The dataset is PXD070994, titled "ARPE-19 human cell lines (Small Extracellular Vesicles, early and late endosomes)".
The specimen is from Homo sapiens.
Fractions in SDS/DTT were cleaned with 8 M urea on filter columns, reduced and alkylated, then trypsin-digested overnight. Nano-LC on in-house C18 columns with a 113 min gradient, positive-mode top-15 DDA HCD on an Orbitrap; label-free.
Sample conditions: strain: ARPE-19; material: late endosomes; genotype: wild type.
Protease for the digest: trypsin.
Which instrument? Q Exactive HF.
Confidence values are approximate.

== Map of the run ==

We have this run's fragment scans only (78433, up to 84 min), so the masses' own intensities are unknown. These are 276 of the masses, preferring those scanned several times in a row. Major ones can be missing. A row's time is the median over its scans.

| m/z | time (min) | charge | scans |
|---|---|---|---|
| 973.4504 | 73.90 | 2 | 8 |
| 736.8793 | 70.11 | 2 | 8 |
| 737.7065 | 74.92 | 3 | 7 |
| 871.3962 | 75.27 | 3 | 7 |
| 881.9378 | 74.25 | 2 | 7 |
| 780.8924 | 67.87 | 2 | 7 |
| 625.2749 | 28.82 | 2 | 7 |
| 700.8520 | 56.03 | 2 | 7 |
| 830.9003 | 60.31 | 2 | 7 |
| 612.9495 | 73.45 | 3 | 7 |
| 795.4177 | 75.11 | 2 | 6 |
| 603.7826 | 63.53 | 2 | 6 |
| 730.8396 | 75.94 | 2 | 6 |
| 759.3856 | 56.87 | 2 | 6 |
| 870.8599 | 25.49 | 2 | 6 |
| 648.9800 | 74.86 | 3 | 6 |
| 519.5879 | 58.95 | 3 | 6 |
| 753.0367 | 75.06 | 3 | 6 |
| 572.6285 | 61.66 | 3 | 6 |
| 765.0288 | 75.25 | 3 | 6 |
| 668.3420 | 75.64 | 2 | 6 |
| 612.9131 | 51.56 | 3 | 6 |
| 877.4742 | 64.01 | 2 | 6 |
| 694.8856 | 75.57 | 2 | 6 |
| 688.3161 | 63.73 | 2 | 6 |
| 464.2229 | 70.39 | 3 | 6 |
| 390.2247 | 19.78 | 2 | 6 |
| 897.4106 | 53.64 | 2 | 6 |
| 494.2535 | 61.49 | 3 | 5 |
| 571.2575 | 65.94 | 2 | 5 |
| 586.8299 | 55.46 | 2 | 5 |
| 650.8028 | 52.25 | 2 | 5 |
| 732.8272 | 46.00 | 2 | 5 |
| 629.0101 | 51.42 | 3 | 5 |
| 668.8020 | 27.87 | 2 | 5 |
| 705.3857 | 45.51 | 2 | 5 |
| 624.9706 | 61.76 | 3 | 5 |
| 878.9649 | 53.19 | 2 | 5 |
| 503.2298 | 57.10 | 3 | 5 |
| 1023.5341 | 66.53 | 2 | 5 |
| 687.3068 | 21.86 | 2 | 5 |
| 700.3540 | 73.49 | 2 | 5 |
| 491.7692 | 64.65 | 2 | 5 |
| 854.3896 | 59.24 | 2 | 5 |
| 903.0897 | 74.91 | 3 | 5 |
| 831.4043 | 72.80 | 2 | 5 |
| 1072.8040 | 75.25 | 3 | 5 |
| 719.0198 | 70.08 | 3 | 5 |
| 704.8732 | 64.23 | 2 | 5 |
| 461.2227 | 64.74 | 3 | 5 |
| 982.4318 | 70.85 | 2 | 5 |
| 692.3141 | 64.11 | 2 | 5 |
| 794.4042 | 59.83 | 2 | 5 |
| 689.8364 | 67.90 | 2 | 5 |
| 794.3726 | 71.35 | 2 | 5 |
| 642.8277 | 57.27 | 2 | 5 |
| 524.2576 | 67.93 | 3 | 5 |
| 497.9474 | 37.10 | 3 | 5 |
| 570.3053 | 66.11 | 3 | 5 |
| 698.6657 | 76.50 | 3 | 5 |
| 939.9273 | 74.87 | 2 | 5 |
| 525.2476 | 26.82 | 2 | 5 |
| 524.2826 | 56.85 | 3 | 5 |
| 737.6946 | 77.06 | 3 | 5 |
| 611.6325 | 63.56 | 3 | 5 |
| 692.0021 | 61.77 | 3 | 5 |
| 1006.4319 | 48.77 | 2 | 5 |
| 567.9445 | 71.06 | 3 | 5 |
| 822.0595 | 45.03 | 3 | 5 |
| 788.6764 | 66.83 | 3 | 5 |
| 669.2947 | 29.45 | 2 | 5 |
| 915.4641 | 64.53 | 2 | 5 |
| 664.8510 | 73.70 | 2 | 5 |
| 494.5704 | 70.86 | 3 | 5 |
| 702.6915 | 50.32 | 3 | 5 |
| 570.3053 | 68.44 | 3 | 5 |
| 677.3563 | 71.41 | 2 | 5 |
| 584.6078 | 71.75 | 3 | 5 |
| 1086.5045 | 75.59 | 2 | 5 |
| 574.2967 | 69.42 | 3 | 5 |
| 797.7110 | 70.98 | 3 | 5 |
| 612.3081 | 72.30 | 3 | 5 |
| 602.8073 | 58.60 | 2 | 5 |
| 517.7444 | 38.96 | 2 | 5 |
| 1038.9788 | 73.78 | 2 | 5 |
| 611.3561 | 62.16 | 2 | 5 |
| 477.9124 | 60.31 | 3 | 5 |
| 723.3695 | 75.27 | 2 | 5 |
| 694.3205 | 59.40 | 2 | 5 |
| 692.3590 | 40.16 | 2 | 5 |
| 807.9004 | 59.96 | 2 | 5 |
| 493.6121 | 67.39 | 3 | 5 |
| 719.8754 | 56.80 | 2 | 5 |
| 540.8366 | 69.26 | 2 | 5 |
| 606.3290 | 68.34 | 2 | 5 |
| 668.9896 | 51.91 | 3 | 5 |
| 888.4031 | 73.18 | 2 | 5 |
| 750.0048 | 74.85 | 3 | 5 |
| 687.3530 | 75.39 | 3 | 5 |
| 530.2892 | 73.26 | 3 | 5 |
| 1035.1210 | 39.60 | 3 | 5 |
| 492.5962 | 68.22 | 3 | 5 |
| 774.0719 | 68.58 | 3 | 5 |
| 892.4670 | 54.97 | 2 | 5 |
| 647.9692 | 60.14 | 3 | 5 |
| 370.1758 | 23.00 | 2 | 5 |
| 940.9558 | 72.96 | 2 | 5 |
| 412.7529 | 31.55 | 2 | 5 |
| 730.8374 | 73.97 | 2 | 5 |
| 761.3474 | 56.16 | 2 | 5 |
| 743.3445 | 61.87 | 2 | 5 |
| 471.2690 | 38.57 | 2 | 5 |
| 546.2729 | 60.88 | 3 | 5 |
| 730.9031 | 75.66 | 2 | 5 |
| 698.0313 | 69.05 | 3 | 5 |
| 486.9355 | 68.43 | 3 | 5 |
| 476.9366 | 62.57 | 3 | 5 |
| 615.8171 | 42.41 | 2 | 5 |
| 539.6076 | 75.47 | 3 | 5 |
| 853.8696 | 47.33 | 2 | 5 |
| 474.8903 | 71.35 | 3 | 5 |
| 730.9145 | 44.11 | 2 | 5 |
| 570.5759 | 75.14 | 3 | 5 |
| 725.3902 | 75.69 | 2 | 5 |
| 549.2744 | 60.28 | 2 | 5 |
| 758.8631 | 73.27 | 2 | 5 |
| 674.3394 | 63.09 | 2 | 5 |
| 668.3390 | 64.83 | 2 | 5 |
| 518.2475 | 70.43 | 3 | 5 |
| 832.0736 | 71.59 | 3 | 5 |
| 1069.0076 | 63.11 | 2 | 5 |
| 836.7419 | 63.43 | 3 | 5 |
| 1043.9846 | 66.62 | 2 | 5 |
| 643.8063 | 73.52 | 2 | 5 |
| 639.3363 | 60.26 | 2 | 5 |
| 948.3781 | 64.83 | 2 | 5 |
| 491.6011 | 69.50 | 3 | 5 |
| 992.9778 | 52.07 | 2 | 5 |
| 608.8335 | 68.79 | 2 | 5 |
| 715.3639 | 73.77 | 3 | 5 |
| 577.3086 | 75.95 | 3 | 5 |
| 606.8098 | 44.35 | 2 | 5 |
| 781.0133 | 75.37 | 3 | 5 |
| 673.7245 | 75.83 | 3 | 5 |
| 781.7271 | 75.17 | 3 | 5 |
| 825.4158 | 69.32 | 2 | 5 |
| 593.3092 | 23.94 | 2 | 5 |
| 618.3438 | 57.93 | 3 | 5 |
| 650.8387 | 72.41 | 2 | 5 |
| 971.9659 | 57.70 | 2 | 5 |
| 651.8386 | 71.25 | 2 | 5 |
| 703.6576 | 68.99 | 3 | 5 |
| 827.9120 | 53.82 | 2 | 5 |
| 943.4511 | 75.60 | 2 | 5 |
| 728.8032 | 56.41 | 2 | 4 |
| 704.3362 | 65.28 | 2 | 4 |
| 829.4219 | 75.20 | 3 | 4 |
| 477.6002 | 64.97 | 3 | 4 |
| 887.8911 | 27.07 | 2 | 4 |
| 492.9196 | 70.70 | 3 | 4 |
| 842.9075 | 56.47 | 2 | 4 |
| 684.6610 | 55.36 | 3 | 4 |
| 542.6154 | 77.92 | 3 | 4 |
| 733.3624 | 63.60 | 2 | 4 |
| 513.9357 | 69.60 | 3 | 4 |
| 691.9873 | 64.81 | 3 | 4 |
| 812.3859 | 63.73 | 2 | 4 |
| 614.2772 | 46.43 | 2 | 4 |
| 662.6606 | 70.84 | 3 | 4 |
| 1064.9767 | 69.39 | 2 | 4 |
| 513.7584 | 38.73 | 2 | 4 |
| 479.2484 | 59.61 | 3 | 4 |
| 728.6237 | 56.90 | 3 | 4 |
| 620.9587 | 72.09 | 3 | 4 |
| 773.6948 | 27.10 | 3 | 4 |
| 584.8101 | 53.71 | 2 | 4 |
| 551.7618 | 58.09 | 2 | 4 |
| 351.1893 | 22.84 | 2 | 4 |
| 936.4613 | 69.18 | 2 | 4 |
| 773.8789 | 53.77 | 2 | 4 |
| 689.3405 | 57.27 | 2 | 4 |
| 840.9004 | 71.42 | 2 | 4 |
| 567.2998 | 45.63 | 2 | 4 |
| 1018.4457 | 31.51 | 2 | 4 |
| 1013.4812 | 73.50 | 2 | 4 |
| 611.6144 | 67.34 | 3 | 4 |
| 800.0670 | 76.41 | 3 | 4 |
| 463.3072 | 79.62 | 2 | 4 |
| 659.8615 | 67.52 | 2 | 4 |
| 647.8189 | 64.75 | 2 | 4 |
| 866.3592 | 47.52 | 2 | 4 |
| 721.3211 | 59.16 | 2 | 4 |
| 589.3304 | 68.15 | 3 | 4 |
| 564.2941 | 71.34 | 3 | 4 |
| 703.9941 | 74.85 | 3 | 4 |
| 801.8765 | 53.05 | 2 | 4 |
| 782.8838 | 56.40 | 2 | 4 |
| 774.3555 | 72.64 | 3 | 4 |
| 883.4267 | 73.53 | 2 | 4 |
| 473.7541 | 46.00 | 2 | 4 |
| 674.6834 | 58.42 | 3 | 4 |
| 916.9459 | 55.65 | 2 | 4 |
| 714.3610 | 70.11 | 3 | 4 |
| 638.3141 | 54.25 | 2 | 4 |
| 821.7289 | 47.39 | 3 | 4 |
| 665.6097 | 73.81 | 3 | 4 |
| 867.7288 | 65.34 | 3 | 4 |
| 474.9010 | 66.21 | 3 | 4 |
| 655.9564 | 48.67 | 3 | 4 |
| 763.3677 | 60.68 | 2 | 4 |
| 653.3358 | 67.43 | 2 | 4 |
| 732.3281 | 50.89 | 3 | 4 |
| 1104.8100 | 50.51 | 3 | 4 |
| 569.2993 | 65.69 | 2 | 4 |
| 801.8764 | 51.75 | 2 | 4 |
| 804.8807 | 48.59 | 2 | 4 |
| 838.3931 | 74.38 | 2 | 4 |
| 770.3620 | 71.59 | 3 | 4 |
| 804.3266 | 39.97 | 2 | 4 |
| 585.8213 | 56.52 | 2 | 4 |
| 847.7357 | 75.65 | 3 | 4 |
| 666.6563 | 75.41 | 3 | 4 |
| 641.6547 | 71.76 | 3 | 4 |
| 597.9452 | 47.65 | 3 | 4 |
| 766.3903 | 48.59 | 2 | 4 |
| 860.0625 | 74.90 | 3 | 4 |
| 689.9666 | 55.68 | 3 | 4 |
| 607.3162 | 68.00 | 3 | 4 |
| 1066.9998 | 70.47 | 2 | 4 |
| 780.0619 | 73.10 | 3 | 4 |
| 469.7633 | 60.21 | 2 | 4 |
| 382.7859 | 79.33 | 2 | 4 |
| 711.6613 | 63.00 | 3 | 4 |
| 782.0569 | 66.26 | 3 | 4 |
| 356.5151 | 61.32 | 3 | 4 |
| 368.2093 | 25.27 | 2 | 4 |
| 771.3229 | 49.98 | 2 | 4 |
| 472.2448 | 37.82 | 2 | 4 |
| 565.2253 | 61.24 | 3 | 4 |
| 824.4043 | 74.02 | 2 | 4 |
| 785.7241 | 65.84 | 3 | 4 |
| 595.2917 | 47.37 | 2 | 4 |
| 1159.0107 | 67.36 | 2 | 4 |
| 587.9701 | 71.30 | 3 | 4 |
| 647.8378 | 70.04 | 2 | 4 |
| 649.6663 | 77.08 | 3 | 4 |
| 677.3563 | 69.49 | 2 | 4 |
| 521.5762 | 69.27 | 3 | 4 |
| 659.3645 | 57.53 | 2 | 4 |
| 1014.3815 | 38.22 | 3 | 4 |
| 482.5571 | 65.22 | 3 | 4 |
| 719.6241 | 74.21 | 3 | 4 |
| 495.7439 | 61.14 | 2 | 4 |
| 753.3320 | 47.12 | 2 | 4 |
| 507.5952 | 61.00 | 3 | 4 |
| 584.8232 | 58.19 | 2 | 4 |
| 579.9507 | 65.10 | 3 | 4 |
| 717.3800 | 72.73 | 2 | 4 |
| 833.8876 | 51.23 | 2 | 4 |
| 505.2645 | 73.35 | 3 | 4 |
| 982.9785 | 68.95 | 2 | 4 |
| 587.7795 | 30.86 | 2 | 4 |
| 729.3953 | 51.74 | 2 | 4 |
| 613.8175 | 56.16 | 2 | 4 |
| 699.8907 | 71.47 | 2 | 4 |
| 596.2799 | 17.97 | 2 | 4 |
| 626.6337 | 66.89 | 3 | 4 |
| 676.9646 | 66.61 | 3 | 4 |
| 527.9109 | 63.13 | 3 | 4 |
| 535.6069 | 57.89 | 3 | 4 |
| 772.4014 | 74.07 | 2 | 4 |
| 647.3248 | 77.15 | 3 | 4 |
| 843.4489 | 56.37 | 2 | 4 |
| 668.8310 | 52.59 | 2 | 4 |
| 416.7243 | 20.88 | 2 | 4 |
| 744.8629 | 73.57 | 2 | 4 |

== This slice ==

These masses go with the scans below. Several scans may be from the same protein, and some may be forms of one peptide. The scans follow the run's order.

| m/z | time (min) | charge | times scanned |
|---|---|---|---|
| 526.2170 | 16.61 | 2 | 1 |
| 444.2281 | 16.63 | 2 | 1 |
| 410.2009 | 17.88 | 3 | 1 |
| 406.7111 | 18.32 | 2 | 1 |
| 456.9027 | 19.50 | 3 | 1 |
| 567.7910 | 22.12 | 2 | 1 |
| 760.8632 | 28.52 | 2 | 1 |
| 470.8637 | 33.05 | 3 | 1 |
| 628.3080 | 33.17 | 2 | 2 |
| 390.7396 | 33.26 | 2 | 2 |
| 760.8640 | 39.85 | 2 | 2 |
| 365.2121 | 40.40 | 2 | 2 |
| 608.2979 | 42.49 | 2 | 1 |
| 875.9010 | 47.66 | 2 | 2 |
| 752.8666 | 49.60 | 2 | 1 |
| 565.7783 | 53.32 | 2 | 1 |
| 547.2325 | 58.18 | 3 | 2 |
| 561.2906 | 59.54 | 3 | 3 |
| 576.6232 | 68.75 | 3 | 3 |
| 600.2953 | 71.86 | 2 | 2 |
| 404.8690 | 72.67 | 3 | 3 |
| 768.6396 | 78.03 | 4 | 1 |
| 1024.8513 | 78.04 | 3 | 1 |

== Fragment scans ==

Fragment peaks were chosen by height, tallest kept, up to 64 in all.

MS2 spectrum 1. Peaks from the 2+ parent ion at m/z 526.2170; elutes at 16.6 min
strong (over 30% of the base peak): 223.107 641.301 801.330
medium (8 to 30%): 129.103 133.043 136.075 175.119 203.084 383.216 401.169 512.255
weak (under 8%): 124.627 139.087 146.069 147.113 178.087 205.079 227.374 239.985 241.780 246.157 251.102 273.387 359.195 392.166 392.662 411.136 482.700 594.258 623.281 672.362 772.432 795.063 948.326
Proposed sequence: SYC(cam)EEHAR (99%)
Protein: Guanine nucleotide-binding protein G(I)/G(S)/G(O) subunit gamma-12 (GNG12, Q9UBI6)
Fragment assignments: 223.107 a2; 801.330 y6; 641.301 y5; 133.043 immonium C(cam); 401.169 y6^2; 136.075 immonium Y; 512.255 y4; 175.119 y1; 383.216 y3; 246.157 y2; 251.102 b2; 392.166 y6-H2O^2; 482.700 y7^2; 623.281 y5-H2O; 411.136 b3

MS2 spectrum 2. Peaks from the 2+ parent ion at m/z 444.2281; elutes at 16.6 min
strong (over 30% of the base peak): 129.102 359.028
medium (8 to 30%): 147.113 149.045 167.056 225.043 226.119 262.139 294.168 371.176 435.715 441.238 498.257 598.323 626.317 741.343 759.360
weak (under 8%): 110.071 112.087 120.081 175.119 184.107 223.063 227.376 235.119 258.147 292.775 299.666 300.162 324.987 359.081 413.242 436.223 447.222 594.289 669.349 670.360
Proposed sequence: RHFGQDK (95%)
Protein: 17-beta-hydroxysteroid dehydrogenase type 2 (HSD17B2, P37059)
Fragment assignments: 129.102 y1-H2O; 147.113 y1; 741.343 b6; 262.139 y2; 294.168 b2; 626.317 b5; 435.715 precursor-NH3^2; 371.176 b6^2; 441.238 b3; 498.257 b4; 598.323 a5; 120.081 immonium F; 447.222 y4; 110.071 immonium H; 594.289 y5; 112.087 immonium R-NH3; 413.242 a3

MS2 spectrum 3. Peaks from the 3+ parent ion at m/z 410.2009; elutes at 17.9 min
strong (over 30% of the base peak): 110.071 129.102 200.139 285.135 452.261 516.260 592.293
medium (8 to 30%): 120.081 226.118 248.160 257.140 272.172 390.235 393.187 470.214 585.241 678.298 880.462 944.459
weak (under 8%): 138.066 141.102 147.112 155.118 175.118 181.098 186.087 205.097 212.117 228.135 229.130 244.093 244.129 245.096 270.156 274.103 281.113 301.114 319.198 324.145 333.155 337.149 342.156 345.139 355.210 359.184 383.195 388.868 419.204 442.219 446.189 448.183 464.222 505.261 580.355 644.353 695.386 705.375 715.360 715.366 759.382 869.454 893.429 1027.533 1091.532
Proposed sequence: HFGQDKPM(ox)PR (99%)
Protein: 17-beta-hydroxysteroid dehydrogenase type 2 (HSD17B2, P37059)
Fragment assignments: 110.071 immonium H; 452.261 y4-CH4SO; 516.260 y4; 285.135 b2; 257.140 a2; 272.172 y2; 585.241 b5; 120.081 immonium F; 944.459 y8; 470.214 b4; 880.462 y8-CH4SO; 324.145 b3-H2O; 388.868 precursor-CH4SO^3; 355.210 y3-CH4SO; 1027.533 y9-CH4SO; 1091.532 y9; 244.129 DK internal; 342.156 b3; 580.355 y5-CH4SO; 175.118 y1; 448.183 FGQD internal; 695.386 y6-CH4SO; 759.382 y6; 419.204 y3; 186.087 GQ internal; 442.219 a4; 333.155 FGQ internal; 301.114 GQD internal; 245.096 PM(ox) internal; 644.353 y5; 893.429 b8-CH4SO; 205.097 FG internal; 464.222 y8-NH3^2; 244.093 QD internal
Probably mixed in: NLSDAATK (2+, m/z 410.21): 147.112 y1; 228.135 b2; 248.160 y2; 319.198 y3; 390.235 y4; 505.261 y5; 592.293 y6; 705.375 y7

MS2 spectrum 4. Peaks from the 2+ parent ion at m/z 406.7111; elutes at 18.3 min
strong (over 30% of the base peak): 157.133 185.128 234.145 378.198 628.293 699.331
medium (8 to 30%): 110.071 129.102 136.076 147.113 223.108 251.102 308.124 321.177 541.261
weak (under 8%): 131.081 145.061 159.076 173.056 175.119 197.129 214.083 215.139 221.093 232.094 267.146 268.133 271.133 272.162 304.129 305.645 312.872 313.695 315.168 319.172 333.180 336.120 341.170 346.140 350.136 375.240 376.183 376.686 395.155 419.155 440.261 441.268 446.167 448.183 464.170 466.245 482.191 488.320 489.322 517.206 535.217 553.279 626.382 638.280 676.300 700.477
Proposed sequence: LASYGSSK (99%)
Protein: 17-beta-hydroxysteroid dehydrogenase type 2 (HSD17B2, P37059)
Fragment assignments: 157.133 a2; 628.293 y6; 699.331 y7; 378.198 y4; 185.128 b2; 234.145 y2; 541.261 y5; 223.108 SY-CO internal; 321.177 y3; 129.102 y1-H2O; 147.113 y1; 251.102 SY internal; 136.076 immonium Y; 308.124 SYG internal; 395.155 SYGS internal; 159.076 AS internal; 145.061 GS internal; 272.162 b3; 214.083 GSS-H2O internal; 131.081 AS-CO internal; 221.093 YG internal; 232.094 GSS internal; 305.645 y6-H2O^2; 271.133 y5^2

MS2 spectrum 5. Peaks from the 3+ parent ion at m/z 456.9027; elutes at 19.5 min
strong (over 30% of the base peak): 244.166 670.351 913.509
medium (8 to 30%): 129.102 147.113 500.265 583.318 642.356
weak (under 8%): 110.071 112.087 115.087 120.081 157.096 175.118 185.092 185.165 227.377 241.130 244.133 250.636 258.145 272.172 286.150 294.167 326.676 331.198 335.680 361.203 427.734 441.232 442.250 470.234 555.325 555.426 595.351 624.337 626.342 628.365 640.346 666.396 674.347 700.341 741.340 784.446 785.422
Relative to scan 2, this peptide measures about 481.24 Da heavier. The peaks in common include scan 2's b2, b3 and b6. Moved by the same mass: that scan's y1 to 628.365 (y5 here).
Proposed sequence: RHFGQDKPMPR (90%)
Protein: 17-beta-hydroxysteroid dehydrogenase type 2 (HSD17B2, P37059)
Fragment assignments: 500.265 y4; 741.340 b6; 628.365 y5; 110.071 immonium H; 272.172 y2; 175.118 y1; 294.167 b2; 441.232 b3; 112.087 immonium R-NH3; 250.636 y4^2; 120.081 immonium F
Probably mixed in: REPSLSPK (2+, m/z 457.26): 147.113 y1; 244.166 y2; 286.150 b2; 331.198 y3; 470.234 b4; 583.318 b5; 670.351 b6

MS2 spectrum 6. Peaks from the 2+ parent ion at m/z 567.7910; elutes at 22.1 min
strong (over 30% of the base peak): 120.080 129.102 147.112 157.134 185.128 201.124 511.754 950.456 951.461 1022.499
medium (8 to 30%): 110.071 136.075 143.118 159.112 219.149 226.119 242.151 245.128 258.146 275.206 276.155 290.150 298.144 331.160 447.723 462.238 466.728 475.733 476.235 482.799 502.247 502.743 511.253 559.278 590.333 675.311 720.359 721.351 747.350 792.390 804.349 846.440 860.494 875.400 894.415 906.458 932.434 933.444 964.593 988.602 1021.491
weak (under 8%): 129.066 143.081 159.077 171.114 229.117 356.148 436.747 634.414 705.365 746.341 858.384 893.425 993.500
Proposed sequence: IAGTSDKWEK (99%)
Protein: 17-beta-hydroxysteroid dehydrogenase type 2 (HSD17B2, P37059)
Fragment assignments: 157.134 a2; 129.102 y1-H2O; 147.112 y1; 185.128 b2; 950.456 y8; 1021.491 y9; 511.253 y9^2; 792.390 y6; 502.743 y9-NH3^2; 475.733 y8^2; 933.444 y8-NH3; 462.238 y3; 258.146 y2-H2O; 590.333 y4; 466.728 y8-H2O^2; 502.247 y9-H2O^2; 276.155 y2; 559.278 precursor-NH3^2; 242.151 b3; 331.160 SDK internal; 932.434 y8-H2O; 705.365 y5; 893.425 y7

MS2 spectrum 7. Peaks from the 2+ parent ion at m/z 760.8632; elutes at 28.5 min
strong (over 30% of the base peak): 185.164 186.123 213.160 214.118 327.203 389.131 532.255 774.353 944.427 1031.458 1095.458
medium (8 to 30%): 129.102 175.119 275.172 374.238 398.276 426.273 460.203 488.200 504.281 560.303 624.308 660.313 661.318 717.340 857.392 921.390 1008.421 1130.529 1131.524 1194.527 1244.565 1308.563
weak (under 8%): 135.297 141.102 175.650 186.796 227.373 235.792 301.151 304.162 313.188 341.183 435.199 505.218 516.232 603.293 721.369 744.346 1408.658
Proposed sequence: LVNVSSM(ox)GGGAPMER (99%)
Protein: 17-beta-hydroxysteroid dehydrogenase type 2 (HSD17B2, P37059)
Fragment assignments: 327.203 b3; 1031.458 y11-CH4SO; 186.123 VN-CO internal; 185.164 a2; 213.160 b2; 774.353 y8; 1095.458 y11; 532.255 y4; 214.118 VN internal; 944.427 y10-CH4SO; 175.119 y1; 1008.421 y10; 857.392 y9-CH4SO; 717.340 y7; 398.276 a4; 1244.565 y13-CH4SO; 921.390 y9; 426.273 b4; 1308.563 y13; 1130.529 y12-CH4SO; 660.313 y6; 1194.527 y12; 435.199 y3; 313.188 VNV internal; 301.151 NVS internal; 304.162 y2; 603.293 y5

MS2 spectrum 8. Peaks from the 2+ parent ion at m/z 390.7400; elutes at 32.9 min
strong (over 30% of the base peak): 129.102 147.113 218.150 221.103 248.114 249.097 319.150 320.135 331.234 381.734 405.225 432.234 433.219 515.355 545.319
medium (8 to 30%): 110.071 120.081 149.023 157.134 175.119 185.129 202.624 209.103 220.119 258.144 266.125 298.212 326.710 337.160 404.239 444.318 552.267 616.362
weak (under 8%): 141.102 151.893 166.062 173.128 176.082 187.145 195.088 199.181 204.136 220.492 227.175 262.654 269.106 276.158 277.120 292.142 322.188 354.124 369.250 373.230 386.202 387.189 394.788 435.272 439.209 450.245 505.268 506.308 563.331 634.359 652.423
Proposed sequence: QHAILAK (99%)
Protein: 17-beta-hydroxysteroid dehydrogenase type 2 (HSD17B2, P37059)
Fragment assignments: 129.102 y1-H2O; 147.113 y1; 249.097 b2-NH3; 320.135 b3-NH3; 218.150 y2; 381.734 precursor-H2O^2; 433.219 b4-NH3; 432.234 b4-H2O; 515.355 y5; 248.114 b2-H2O; 331.234 y3; 545.319 b5-H2O; 319.150 b3-H2O; 110.071 immonium H; 326.710 y6^2; 185.129 AI internal; 444.318 y4; 298.212 AIL internal; 337.160 b3; 616.362 b6-H2O; 266.125 b2; 209.103 HA internal; 157.134 AI-CO internal; 322.188 HAI internal; 450.245 b4; 227.175 IL internal; 369.250 AILA internal; 435.272 HAIL internal; 563.331 b5; 199.181 IL-CO internal

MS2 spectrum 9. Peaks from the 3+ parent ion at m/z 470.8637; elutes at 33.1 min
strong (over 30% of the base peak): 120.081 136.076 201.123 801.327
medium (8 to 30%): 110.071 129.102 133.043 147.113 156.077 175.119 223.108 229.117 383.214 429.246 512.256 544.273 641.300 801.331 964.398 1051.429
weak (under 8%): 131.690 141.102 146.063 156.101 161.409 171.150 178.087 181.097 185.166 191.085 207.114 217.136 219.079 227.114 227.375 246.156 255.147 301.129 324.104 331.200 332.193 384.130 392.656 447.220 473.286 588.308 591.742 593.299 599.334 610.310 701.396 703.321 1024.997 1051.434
Compared with scan 1, this peptide measures about 359.15 Da heavier. Shared peaks include that scan's y1, y2, y3, y4, y5 and y6.
Proposed sequence: DLMSYC(cam)EEHAR (99%)
Protein: Guanine nucleotide-binding protein G(I)/G(S)/G(O) subunit gamma-12 (GNG12, Q9UBI6)
Fragment assignments: 201.123 a2; 136.076 immonium Y; 641.300 y5; 964.398 y7; 801.331 y6; 229.117 b2; 175.119 y1; 110.071 immonium H; 512.256 y4; 1051.429 y8; 383.214 y3; 133.043 immonium C(cam); 191.085 MS-CO internal; 246.156 y2; 392.656 y6-NH3^2; 219.079 MS internal; 591.742 y9^2

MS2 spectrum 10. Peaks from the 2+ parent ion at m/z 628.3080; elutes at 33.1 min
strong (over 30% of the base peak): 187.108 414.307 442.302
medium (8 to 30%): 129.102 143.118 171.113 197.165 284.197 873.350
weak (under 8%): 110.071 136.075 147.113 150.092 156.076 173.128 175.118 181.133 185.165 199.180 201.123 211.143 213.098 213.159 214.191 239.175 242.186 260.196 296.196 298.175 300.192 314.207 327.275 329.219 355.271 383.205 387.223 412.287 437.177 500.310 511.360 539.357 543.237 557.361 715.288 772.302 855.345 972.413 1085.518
Proposed sequence: AVLVTGGDC(cam)GLGH (99%)
Protein: 17-beta-hydroxysteroid dehydrogenase type 2 (HSD17B2, P37059)
Fragment assignments: 171.113 b2; 284.197 b3; 873.350 y9; 143.118 a2; 772.302 y8; 213.098 y2; 972.413 y10; 156.076 y1; 110.071 immonium H; 543.237 y5; 383.205 y4; 715.288 y7; 1085.518 y11; 855.345 y9-H2O; 437.177 y9^2

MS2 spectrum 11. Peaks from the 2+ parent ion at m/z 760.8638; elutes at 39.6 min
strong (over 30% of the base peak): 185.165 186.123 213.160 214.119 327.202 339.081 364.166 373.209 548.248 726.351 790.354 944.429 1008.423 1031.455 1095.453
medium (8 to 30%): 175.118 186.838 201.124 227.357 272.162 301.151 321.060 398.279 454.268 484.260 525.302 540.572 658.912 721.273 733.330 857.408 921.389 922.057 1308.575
Same precursor as scan 7, but 11 min later. A modification may sit on another residue here, which would move the fragments between the two sites. Recurring here: that scan's b2, b3, y1, y9, y10, y11 and y13.
Proposed sequence: LVNVSSMGGGAPM(ox)ER (99%)
Protein: 17-beta-hydroxysteroid dehydrogenase type 2 (HSD17B2, P37059)
Fragment assignments: 327.202 b3; 1095.453 y11; 1031.455 y11-CH4SO; 790.354 y8; 214.119 VN internal; 185.165 a2; 213.160 b2; 726.351 y8-CH4SO; 186.123 VN-CO internal; 944.429 y10-CH4SO; 1008.423 y10; 548.248 y4; 733.330 y7; 301.151 NVS internal; 175.118 y1; 1308.575 y13; 921.389 y9

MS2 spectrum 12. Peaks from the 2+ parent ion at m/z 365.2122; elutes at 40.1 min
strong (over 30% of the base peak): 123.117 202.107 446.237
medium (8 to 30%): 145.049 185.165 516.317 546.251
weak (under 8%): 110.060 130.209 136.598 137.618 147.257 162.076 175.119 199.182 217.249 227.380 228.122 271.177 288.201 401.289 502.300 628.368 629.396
Proposed sequence: not identified

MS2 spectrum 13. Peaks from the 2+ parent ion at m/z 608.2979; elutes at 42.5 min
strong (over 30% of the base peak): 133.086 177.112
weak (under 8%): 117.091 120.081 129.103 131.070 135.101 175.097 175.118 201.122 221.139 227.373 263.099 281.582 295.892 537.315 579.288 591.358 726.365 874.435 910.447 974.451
Proposed sequence: AAVTM(ox)FSSVMR (90%)
Protein: 17-beta-hydroxysteroid dehydrogenase type 2 (HSD17B2, P37059)
Fragment assignments: 175.118 y1; 726.365 y6; 974.451 y8; 579.288 y5; 910.447 b9; 120.081 immonium F

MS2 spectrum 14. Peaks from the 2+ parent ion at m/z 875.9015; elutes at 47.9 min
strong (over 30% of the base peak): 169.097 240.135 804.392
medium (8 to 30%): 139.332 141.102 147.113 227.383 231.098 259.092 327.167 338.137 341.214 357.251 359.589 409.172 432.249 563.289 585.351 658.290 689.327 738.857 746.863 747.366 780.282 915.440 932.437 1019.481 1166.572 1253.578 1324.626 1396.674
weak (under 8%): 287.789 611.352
Proposed sequence: EEPAASFSQPGSMGLDK (99%)
Protein: Multiple coagulation factor deficiency protein 2 (MCFD2, Q8NI22)
Fragment assignments: 804.392 y8; 169.097 PA internal; 240.135 PAA internal; 1019.481 y10; 1253.578 y12; 141.102 PA-CO internal; 147.113 y1; 409.172 b4-H2O; 259.092 b2; 231.098 a2; 327.167 PAAS internal; 432.249 y4; 746.863 y15^2; 338.137 b3-H2O; 563.289 y5; 689.327 y7-H2O; 1324.626 y13; 1166.572 y11; 915.440 y9-NH3; 932.437 y9

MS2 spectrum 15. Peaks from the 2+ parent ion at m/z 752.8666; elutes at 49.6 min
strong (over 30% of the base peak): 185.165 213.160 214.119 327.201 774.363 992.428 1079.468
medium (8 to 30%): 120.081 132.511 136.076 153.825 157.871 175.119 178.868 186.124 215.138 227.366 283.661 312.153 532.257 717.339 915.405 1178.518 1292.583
Against scan 7, the neutral mass is about 15.99 Da lighter. Shared peaks include scan 7's b2, b3, y1, y4, y7 and y8. Shifted by that mass: that scan's y10 to 992.428, y11 to 1079.468, y12 to 1178.518, y13 to 1292.583.
Proposed sequence: LVNVSSMGGGAPMER (99%)
Protein: 17-beta-hydroxysteroid dehydrogenase type 2 (HSD17B2, P37059)
Fragment assignments: 1079.468 y11; 774.363 y8; 992.428 y10; 327.201 b3; 214.119 VN internal; 213.160 b2; 185.165 a2; 1292.583 y13; 717.339 y7; 175.119 y1; 532.257 y4; 186.124 VN-CO internal; 1178.518 y12

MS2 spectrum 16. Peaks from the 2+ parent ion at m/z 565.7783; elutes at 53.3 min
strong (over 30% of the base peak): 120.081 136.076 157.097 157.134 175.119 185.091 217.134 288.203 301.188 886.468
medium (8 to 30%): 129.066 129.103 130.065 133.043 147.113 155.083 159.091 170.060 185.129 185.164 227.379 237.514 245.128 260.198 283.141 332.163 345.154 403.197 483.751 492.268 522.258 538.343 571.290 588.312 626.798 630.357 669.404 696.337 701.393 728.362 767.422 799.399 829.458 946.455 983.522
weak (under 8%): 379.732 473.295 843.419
Proposed sequence: SPFAYYTPGK (99%)
Protein: 17-beta-hydroxysteroid dehydrogenase type 2 (HSD17B2, P37059)
Fragment assignments: 120.081 immonium F; 301.188 y3; 157.097 a2; 185.091 b2; 136.076 immonium Y; 129.103 y1-H2O; 147.113 y1; 799.399 y7; 728.362 y6; 403.197 b4; 332.163 b3; 946.455 y8; 522.258 y9^2
Probably mixed in: FPGQLNADLR (2+, m/z 565.80): 175.119 y1; 245.128 b2; 288.203 y2; 588.312 y5; 701.393 y6; 829.458 y7; 886.468 y8; 983.522 y9

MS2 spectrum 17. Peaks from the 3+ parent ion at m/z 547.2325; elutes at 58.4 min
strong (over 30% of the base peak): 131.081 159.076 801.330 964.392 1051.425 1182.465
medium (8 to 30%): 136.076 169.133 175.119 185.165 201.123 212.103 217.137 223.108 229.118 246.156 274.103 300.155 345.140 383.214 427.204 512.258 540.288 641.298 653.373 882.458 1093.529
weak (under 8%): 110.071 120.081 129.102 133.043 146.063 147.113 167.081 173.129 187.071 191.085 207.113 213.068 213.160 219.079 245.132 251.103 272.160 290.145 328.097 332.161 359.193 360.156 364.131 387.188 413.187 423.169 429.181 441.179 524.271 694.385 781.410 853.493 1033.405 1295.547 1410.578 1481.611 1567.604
Compared with scan 9, the neutral mass is about 229.11 Da heavier. The peaks in common include that scan's y1, y2, y3, y4, y5, y6, y7 and y8.
Proposed sequence: ASADLMSYC(cam)EEHAR (99%)
Protein: Guanine nucleotide-binding protein G(I)/G(S)/G(O) subunit gamma-12 (GNG12, Q9UBI6)
Fragment assignments: 1051.425 y8; 801.330 y6; 131.081 a2; 159.076 b2; 964.392 y7; 1182.465 y9; 274.103 SAD internal; 201.123 DL-CO internal; 136.076 immonium Y; 641.298 y5; 300.155 ADL internal; 175.119 y1; 229.118 DL internal; 223.108 SY-CO internal; 212.103 b3-H2O; 383.214 y3; 512.258 y4; 246.156 y2; 217.137 LM-CO internal; 345.140 b4; 1295.547 y10; 133.043 immonium C(cam); 187.071 AD internal; 191.085 MS-CO internal; 219.079 MS internal; 1410.578 y11; 387.188 SADL internal; 245.132 LM internal; 110.071 immonium H; 360.156 DLM internal; 1033.405 y8-H2O; 251.103 SY internal; 1481.611 y12; 332.161 LMS internal

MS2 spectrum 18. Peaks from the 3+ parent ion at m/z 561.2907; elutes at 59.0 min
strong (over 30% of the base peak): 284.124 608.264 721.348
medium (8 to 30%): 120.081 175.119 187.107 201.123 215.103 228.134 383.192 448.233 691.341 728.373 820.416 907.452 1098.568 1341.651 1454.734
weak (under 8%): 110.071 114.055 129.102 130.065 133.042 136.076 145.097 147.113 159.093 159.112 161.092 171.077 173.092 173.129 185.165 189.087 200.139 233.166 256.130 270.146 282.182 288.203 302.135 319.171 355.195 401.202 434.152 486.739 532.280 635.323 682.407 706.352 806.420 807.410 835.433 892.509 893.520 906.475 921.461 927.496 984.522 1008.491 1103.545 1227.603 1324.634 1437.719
Proposed sequence: AGVLNENGPGAEELRR (90%)
Protein: 17-beta-hydroxysteroid dehydrogenase type 2 (HSD17B2, P37059)
Fragment assignments: 175.119 y1; 1341.651 y12; 1454.734 y13; 228.134 b3; 1098.568 y10; 984.522 y9; 1227.603 y11; 1324.634 y12-NH3; 200.139 a3; 1437.719 y13-NH3; 927.496 y8

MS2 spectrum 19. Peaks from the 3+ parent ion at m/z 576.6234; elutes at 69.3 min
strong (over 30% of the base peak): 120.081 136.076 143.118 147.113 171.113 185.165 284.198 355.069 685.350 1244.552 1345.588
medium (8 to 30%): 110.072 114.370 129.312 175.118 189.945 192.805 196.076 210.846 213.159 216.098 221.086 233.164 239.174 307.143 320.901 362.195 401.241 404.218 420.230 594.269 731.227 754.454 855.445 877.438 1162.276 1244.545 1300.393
Relative to scan 10, the neutral mass is about 472.25 Da heavier. Recurring here: scan 10's b2 and b3. Moved by the same mass: scan 10's y2 to 685.350 (y6 here), y4 to 855.445 (y8 here), y8 to 1244.552 (y12 here), y9 to 1345.588 (y13 here).
Proposed sequence: AVLVTGGDC(cam)GLGHALC(cam)K (99%)
Protein: 17-beta-hydroxysteroid dehydrogenase type 2 (HSD17B2, P37059)
Fragment assignments: 143.118 a2; 171.113 b2; 185.165 VL-CO internal; 284.198 b3; 147.113 y1; 1345.588 y13; 1244.552 y12; 685.350 y6; 855.445 y8; 594.269 y11^2; 307.143 y2; 420.230 y3; 216.098 TGG internal; 213.159 VL internal; 110.072 immonium H

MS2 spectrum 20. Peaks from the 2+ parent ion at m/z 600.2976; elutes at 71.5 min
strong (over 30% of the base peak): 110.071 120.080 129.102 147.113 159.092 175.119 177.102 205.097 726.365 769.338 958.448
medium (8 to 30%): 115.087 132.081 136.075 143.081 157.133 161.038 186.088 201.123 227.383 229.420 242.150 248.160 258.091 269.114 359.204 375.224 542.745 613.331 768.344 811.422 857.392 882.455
Compared with scan 13, this peptide measures about 16.00 Da lighter. Shared peaks include scan 13's y1 and y6. Shifted by that mass: scan 13's y8 to 958.448.
Proposed sequence: AAVTMFSSVMR (99%)
Protein: 17-beta-hydroxysteroid dehydrogenase type 2 (HSD17B2, P37059)
Fragment assignments: 120.080 immonium F; 175.119 y1; 726.365 y6; 958.448 y8; 857.392 y7; 143.081 b2; 242.150 b3; 115.087 a2

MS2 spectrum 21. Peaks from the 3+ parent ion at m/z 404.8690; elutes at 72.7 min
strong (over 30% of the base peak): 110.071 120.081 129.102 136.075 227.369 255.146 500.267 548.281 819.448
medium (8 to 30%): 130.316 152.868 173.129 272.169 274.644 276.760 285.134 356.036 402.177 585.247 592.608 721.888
Against scan 3, this peptide measures about 16.00 Da lighter. The peaks in common include that scan's b2, b5 and y2. Moved by the same mass: scan 3's y4 to 500.267.
Proposed sequence: HFGQDKPMPR (90%)
Protein: 17-beta-hydroxysteroid dehydrogenase type 2 (HSD17B2, P37059)
Fragment assignments: 110.071 immonium H; 500.267 y4; 120.081 immonium F; 255.146 y2-NH3; 285.134 b2; 585.247 b5; 272.169 y2

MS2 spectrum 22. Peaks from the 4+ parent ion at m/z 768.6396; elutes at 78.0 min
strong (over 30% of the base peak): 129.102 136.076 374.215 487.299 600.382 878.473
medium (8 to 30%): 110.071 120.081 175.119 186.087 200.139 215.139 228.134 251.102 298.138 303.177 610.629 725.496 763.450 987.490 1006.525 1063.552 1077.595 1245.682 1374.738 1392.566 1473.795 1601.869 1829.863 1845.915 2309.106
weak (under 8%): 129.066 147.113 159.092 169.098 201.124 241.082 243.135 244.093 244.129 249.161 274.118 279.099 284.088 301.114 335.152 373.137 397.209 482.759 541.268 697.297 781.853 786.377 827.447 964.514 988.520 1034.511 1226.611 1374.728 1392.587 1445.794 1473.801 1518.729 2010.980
Proposed sequence: LEKDILDHLPAEVQEDYGQDYILAQR (99%)
Protein: 17-beta-hydroxysteroid dehydrogenase type 2 (HSD17B2, P37059)
Fragment assignments: 136.076 immonium Y; 487.299 y4; 878.473 y7; 374.215 y3; 600.382 y5; 763.450 y6; 1063.552 y9; 175.119 y1; 1845.915 b16; 1077.595 b9; 1473.795 b13; 110.071 immonium H; 1006.525 y8; 1601.869 b14; 298.138 PAE internal; 228.134 VQ internal; 251.102 DY-CO internal; 303.177 y2; 186.087 GQ internal; 200.139 VQ-CO internal; 2309.106 b20; 1245.682 b11; 215.139 a2; 243.135 b2; 373.137 QED internal; 964.514 b8; 301.114 GQD internal; 244.093 QD internal; 1445.794 a13; 988.520 y8-H2O; 397.209 PAEV internal; 1374.728 b12; 1226.611 y10; 169.098 PA internal; 482.759 b8^2; 827.447 b7; 244.129 KD internal; 279.099 DY internal

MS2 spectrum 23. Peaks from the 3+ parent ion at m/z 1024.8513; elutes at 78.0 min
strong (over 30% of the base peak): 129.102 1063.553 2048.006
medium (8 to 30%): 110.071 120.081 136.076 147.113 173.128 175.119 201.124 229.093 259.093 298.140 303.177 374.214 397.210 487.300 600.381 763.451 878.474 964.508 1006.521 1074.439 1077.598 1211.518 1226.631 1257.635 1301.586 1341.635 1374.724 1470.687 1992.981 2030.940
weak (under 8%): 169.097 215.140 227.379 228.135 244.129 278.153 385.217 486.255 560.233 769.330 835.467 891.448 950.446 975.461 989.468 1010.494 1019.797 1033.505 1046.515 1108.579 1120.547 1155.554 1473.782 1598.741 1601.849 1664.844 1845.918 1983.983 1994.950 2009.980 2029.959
Proposed sequence: LEKDILDHLPAEVQEDYGQDYILAQR isolated at M+1 (99%)
Protein: 17-beta-hydroxysteroid dehydrogenase type 2 (HSD17B2, P37059)
Fragment assignments: 2048.006 b18-H2O; 1063.553 y9; 1077.598 b9; 374.214 y3; 110.071 immonium H; 175.119 y1; 487.300 y4; 878.474 y7; 763.451 y6; 136.076 immonium Y; 1341.635 y11; 1006.521 y8; 1470.687 y12; 1374.724 b12; 298.140 PAE internal; 303.177 y2; 397.210 PAEV internal; 600.381 y5; 964.508 b8; 244.129 KD internal; 1473.782 b13; 1601.849 b14; 1598.741 y13; 169.097 PA internal; 1845.918 b16; 1046.515 y9-NH3; 215.140 a2; 486.255 b4; 228.135 VQ internal; 989.468 y17-NH3^2; 1033.505 b18^2; 1994.950 y17

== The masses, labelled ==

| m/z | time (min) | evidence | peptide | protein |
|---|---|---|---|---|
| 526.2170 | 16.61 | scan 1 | SYC(cam)EEHAR | GNG12 |
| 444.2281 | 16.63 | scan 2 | RHFGQDK | HSD17B2 |
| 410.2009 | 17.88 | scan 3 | HFGQDKPM(ox)PR | HSD17B2 |
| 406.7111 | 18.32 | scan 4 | LASYGSSK | HSD17B2 |
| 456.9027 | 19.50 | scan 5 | RHFGQDKPMPR | HSD17B2 |
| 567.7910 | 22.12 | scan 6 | IAGTSDKWEK | HSD17B2 |
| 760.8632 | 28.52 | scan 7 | LVNVSSM(ox)GGGAPMER | HSD17B2 |
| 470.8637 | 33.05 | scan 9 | DLMSYC(cam)EEHAR | GNG12 |
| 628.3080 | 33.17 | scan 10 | AVLVTGGDC(cam)GLGH | HSD17B2 |
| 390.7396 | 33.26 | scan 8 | QHAILAK | HSD17B2 |
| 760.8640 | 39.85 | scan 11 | LVNVSSMGGGAPM(ox)ER | HSD17B2 |
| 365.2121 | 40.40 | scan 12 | unassigned | - |
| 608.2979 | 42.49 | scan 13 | AAVTM(ox)FSSVMR | HSD17B2 |
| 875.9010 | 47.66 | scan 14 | EEPAASFSQPGSMGLDK | MCFD2 |
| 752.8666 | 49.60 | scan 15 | LVNVSSMGGGAPMER | HSD17B2 |
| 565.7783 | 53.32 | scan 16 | SPFAYYTPGK | HSD17B2 |
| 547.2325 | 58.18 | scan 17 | ASADLMSYC(cam)EEHAR | GNG12 |
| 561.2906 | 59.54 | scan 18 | AGVLNENGPGAEELRR | HSD17B2 |
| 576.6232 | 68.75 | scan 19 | AVLVTGGDC(cam)GLGHALC(cam)K | HSD17B2 |
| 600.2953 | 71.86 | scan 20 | AAVTMFSSVMR | HSD17B2 |
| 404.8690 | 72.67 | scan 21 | HFGQDKPMPR | HSD17B2 |
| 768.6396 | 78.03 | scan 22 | LEKDILDHLPAEVQEDYGQDYILAQR | HSD17B2 |
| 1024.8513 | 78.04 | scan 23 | LEKDILDHLPAEVQEDYGQDYILAQR isolated at M+1 | HSD17B2 |

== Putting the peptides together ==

- Scans 1, 9 and 17: 3 peptides of Guanine nucleotide-binding protein G(I)/G(S)/G(O) subunit gamma-12 (GNG12, Q9UBI6). These scans cover residues 35-48 of its 72 residues.
- Scans 2, 3, 4, 5, 6, 7, 8, 10, 11, 13, 15, 16, 18, 19, 20, 21, 22 and 23: 13 peptides of 17-beta-hydroxysteroid dehydrogenase type 2 (HSD17B2, P37059). These scans cover residues 84-100, 111-126, 214-247, 269-304, 326-342 and 365-375 of its 387 residues.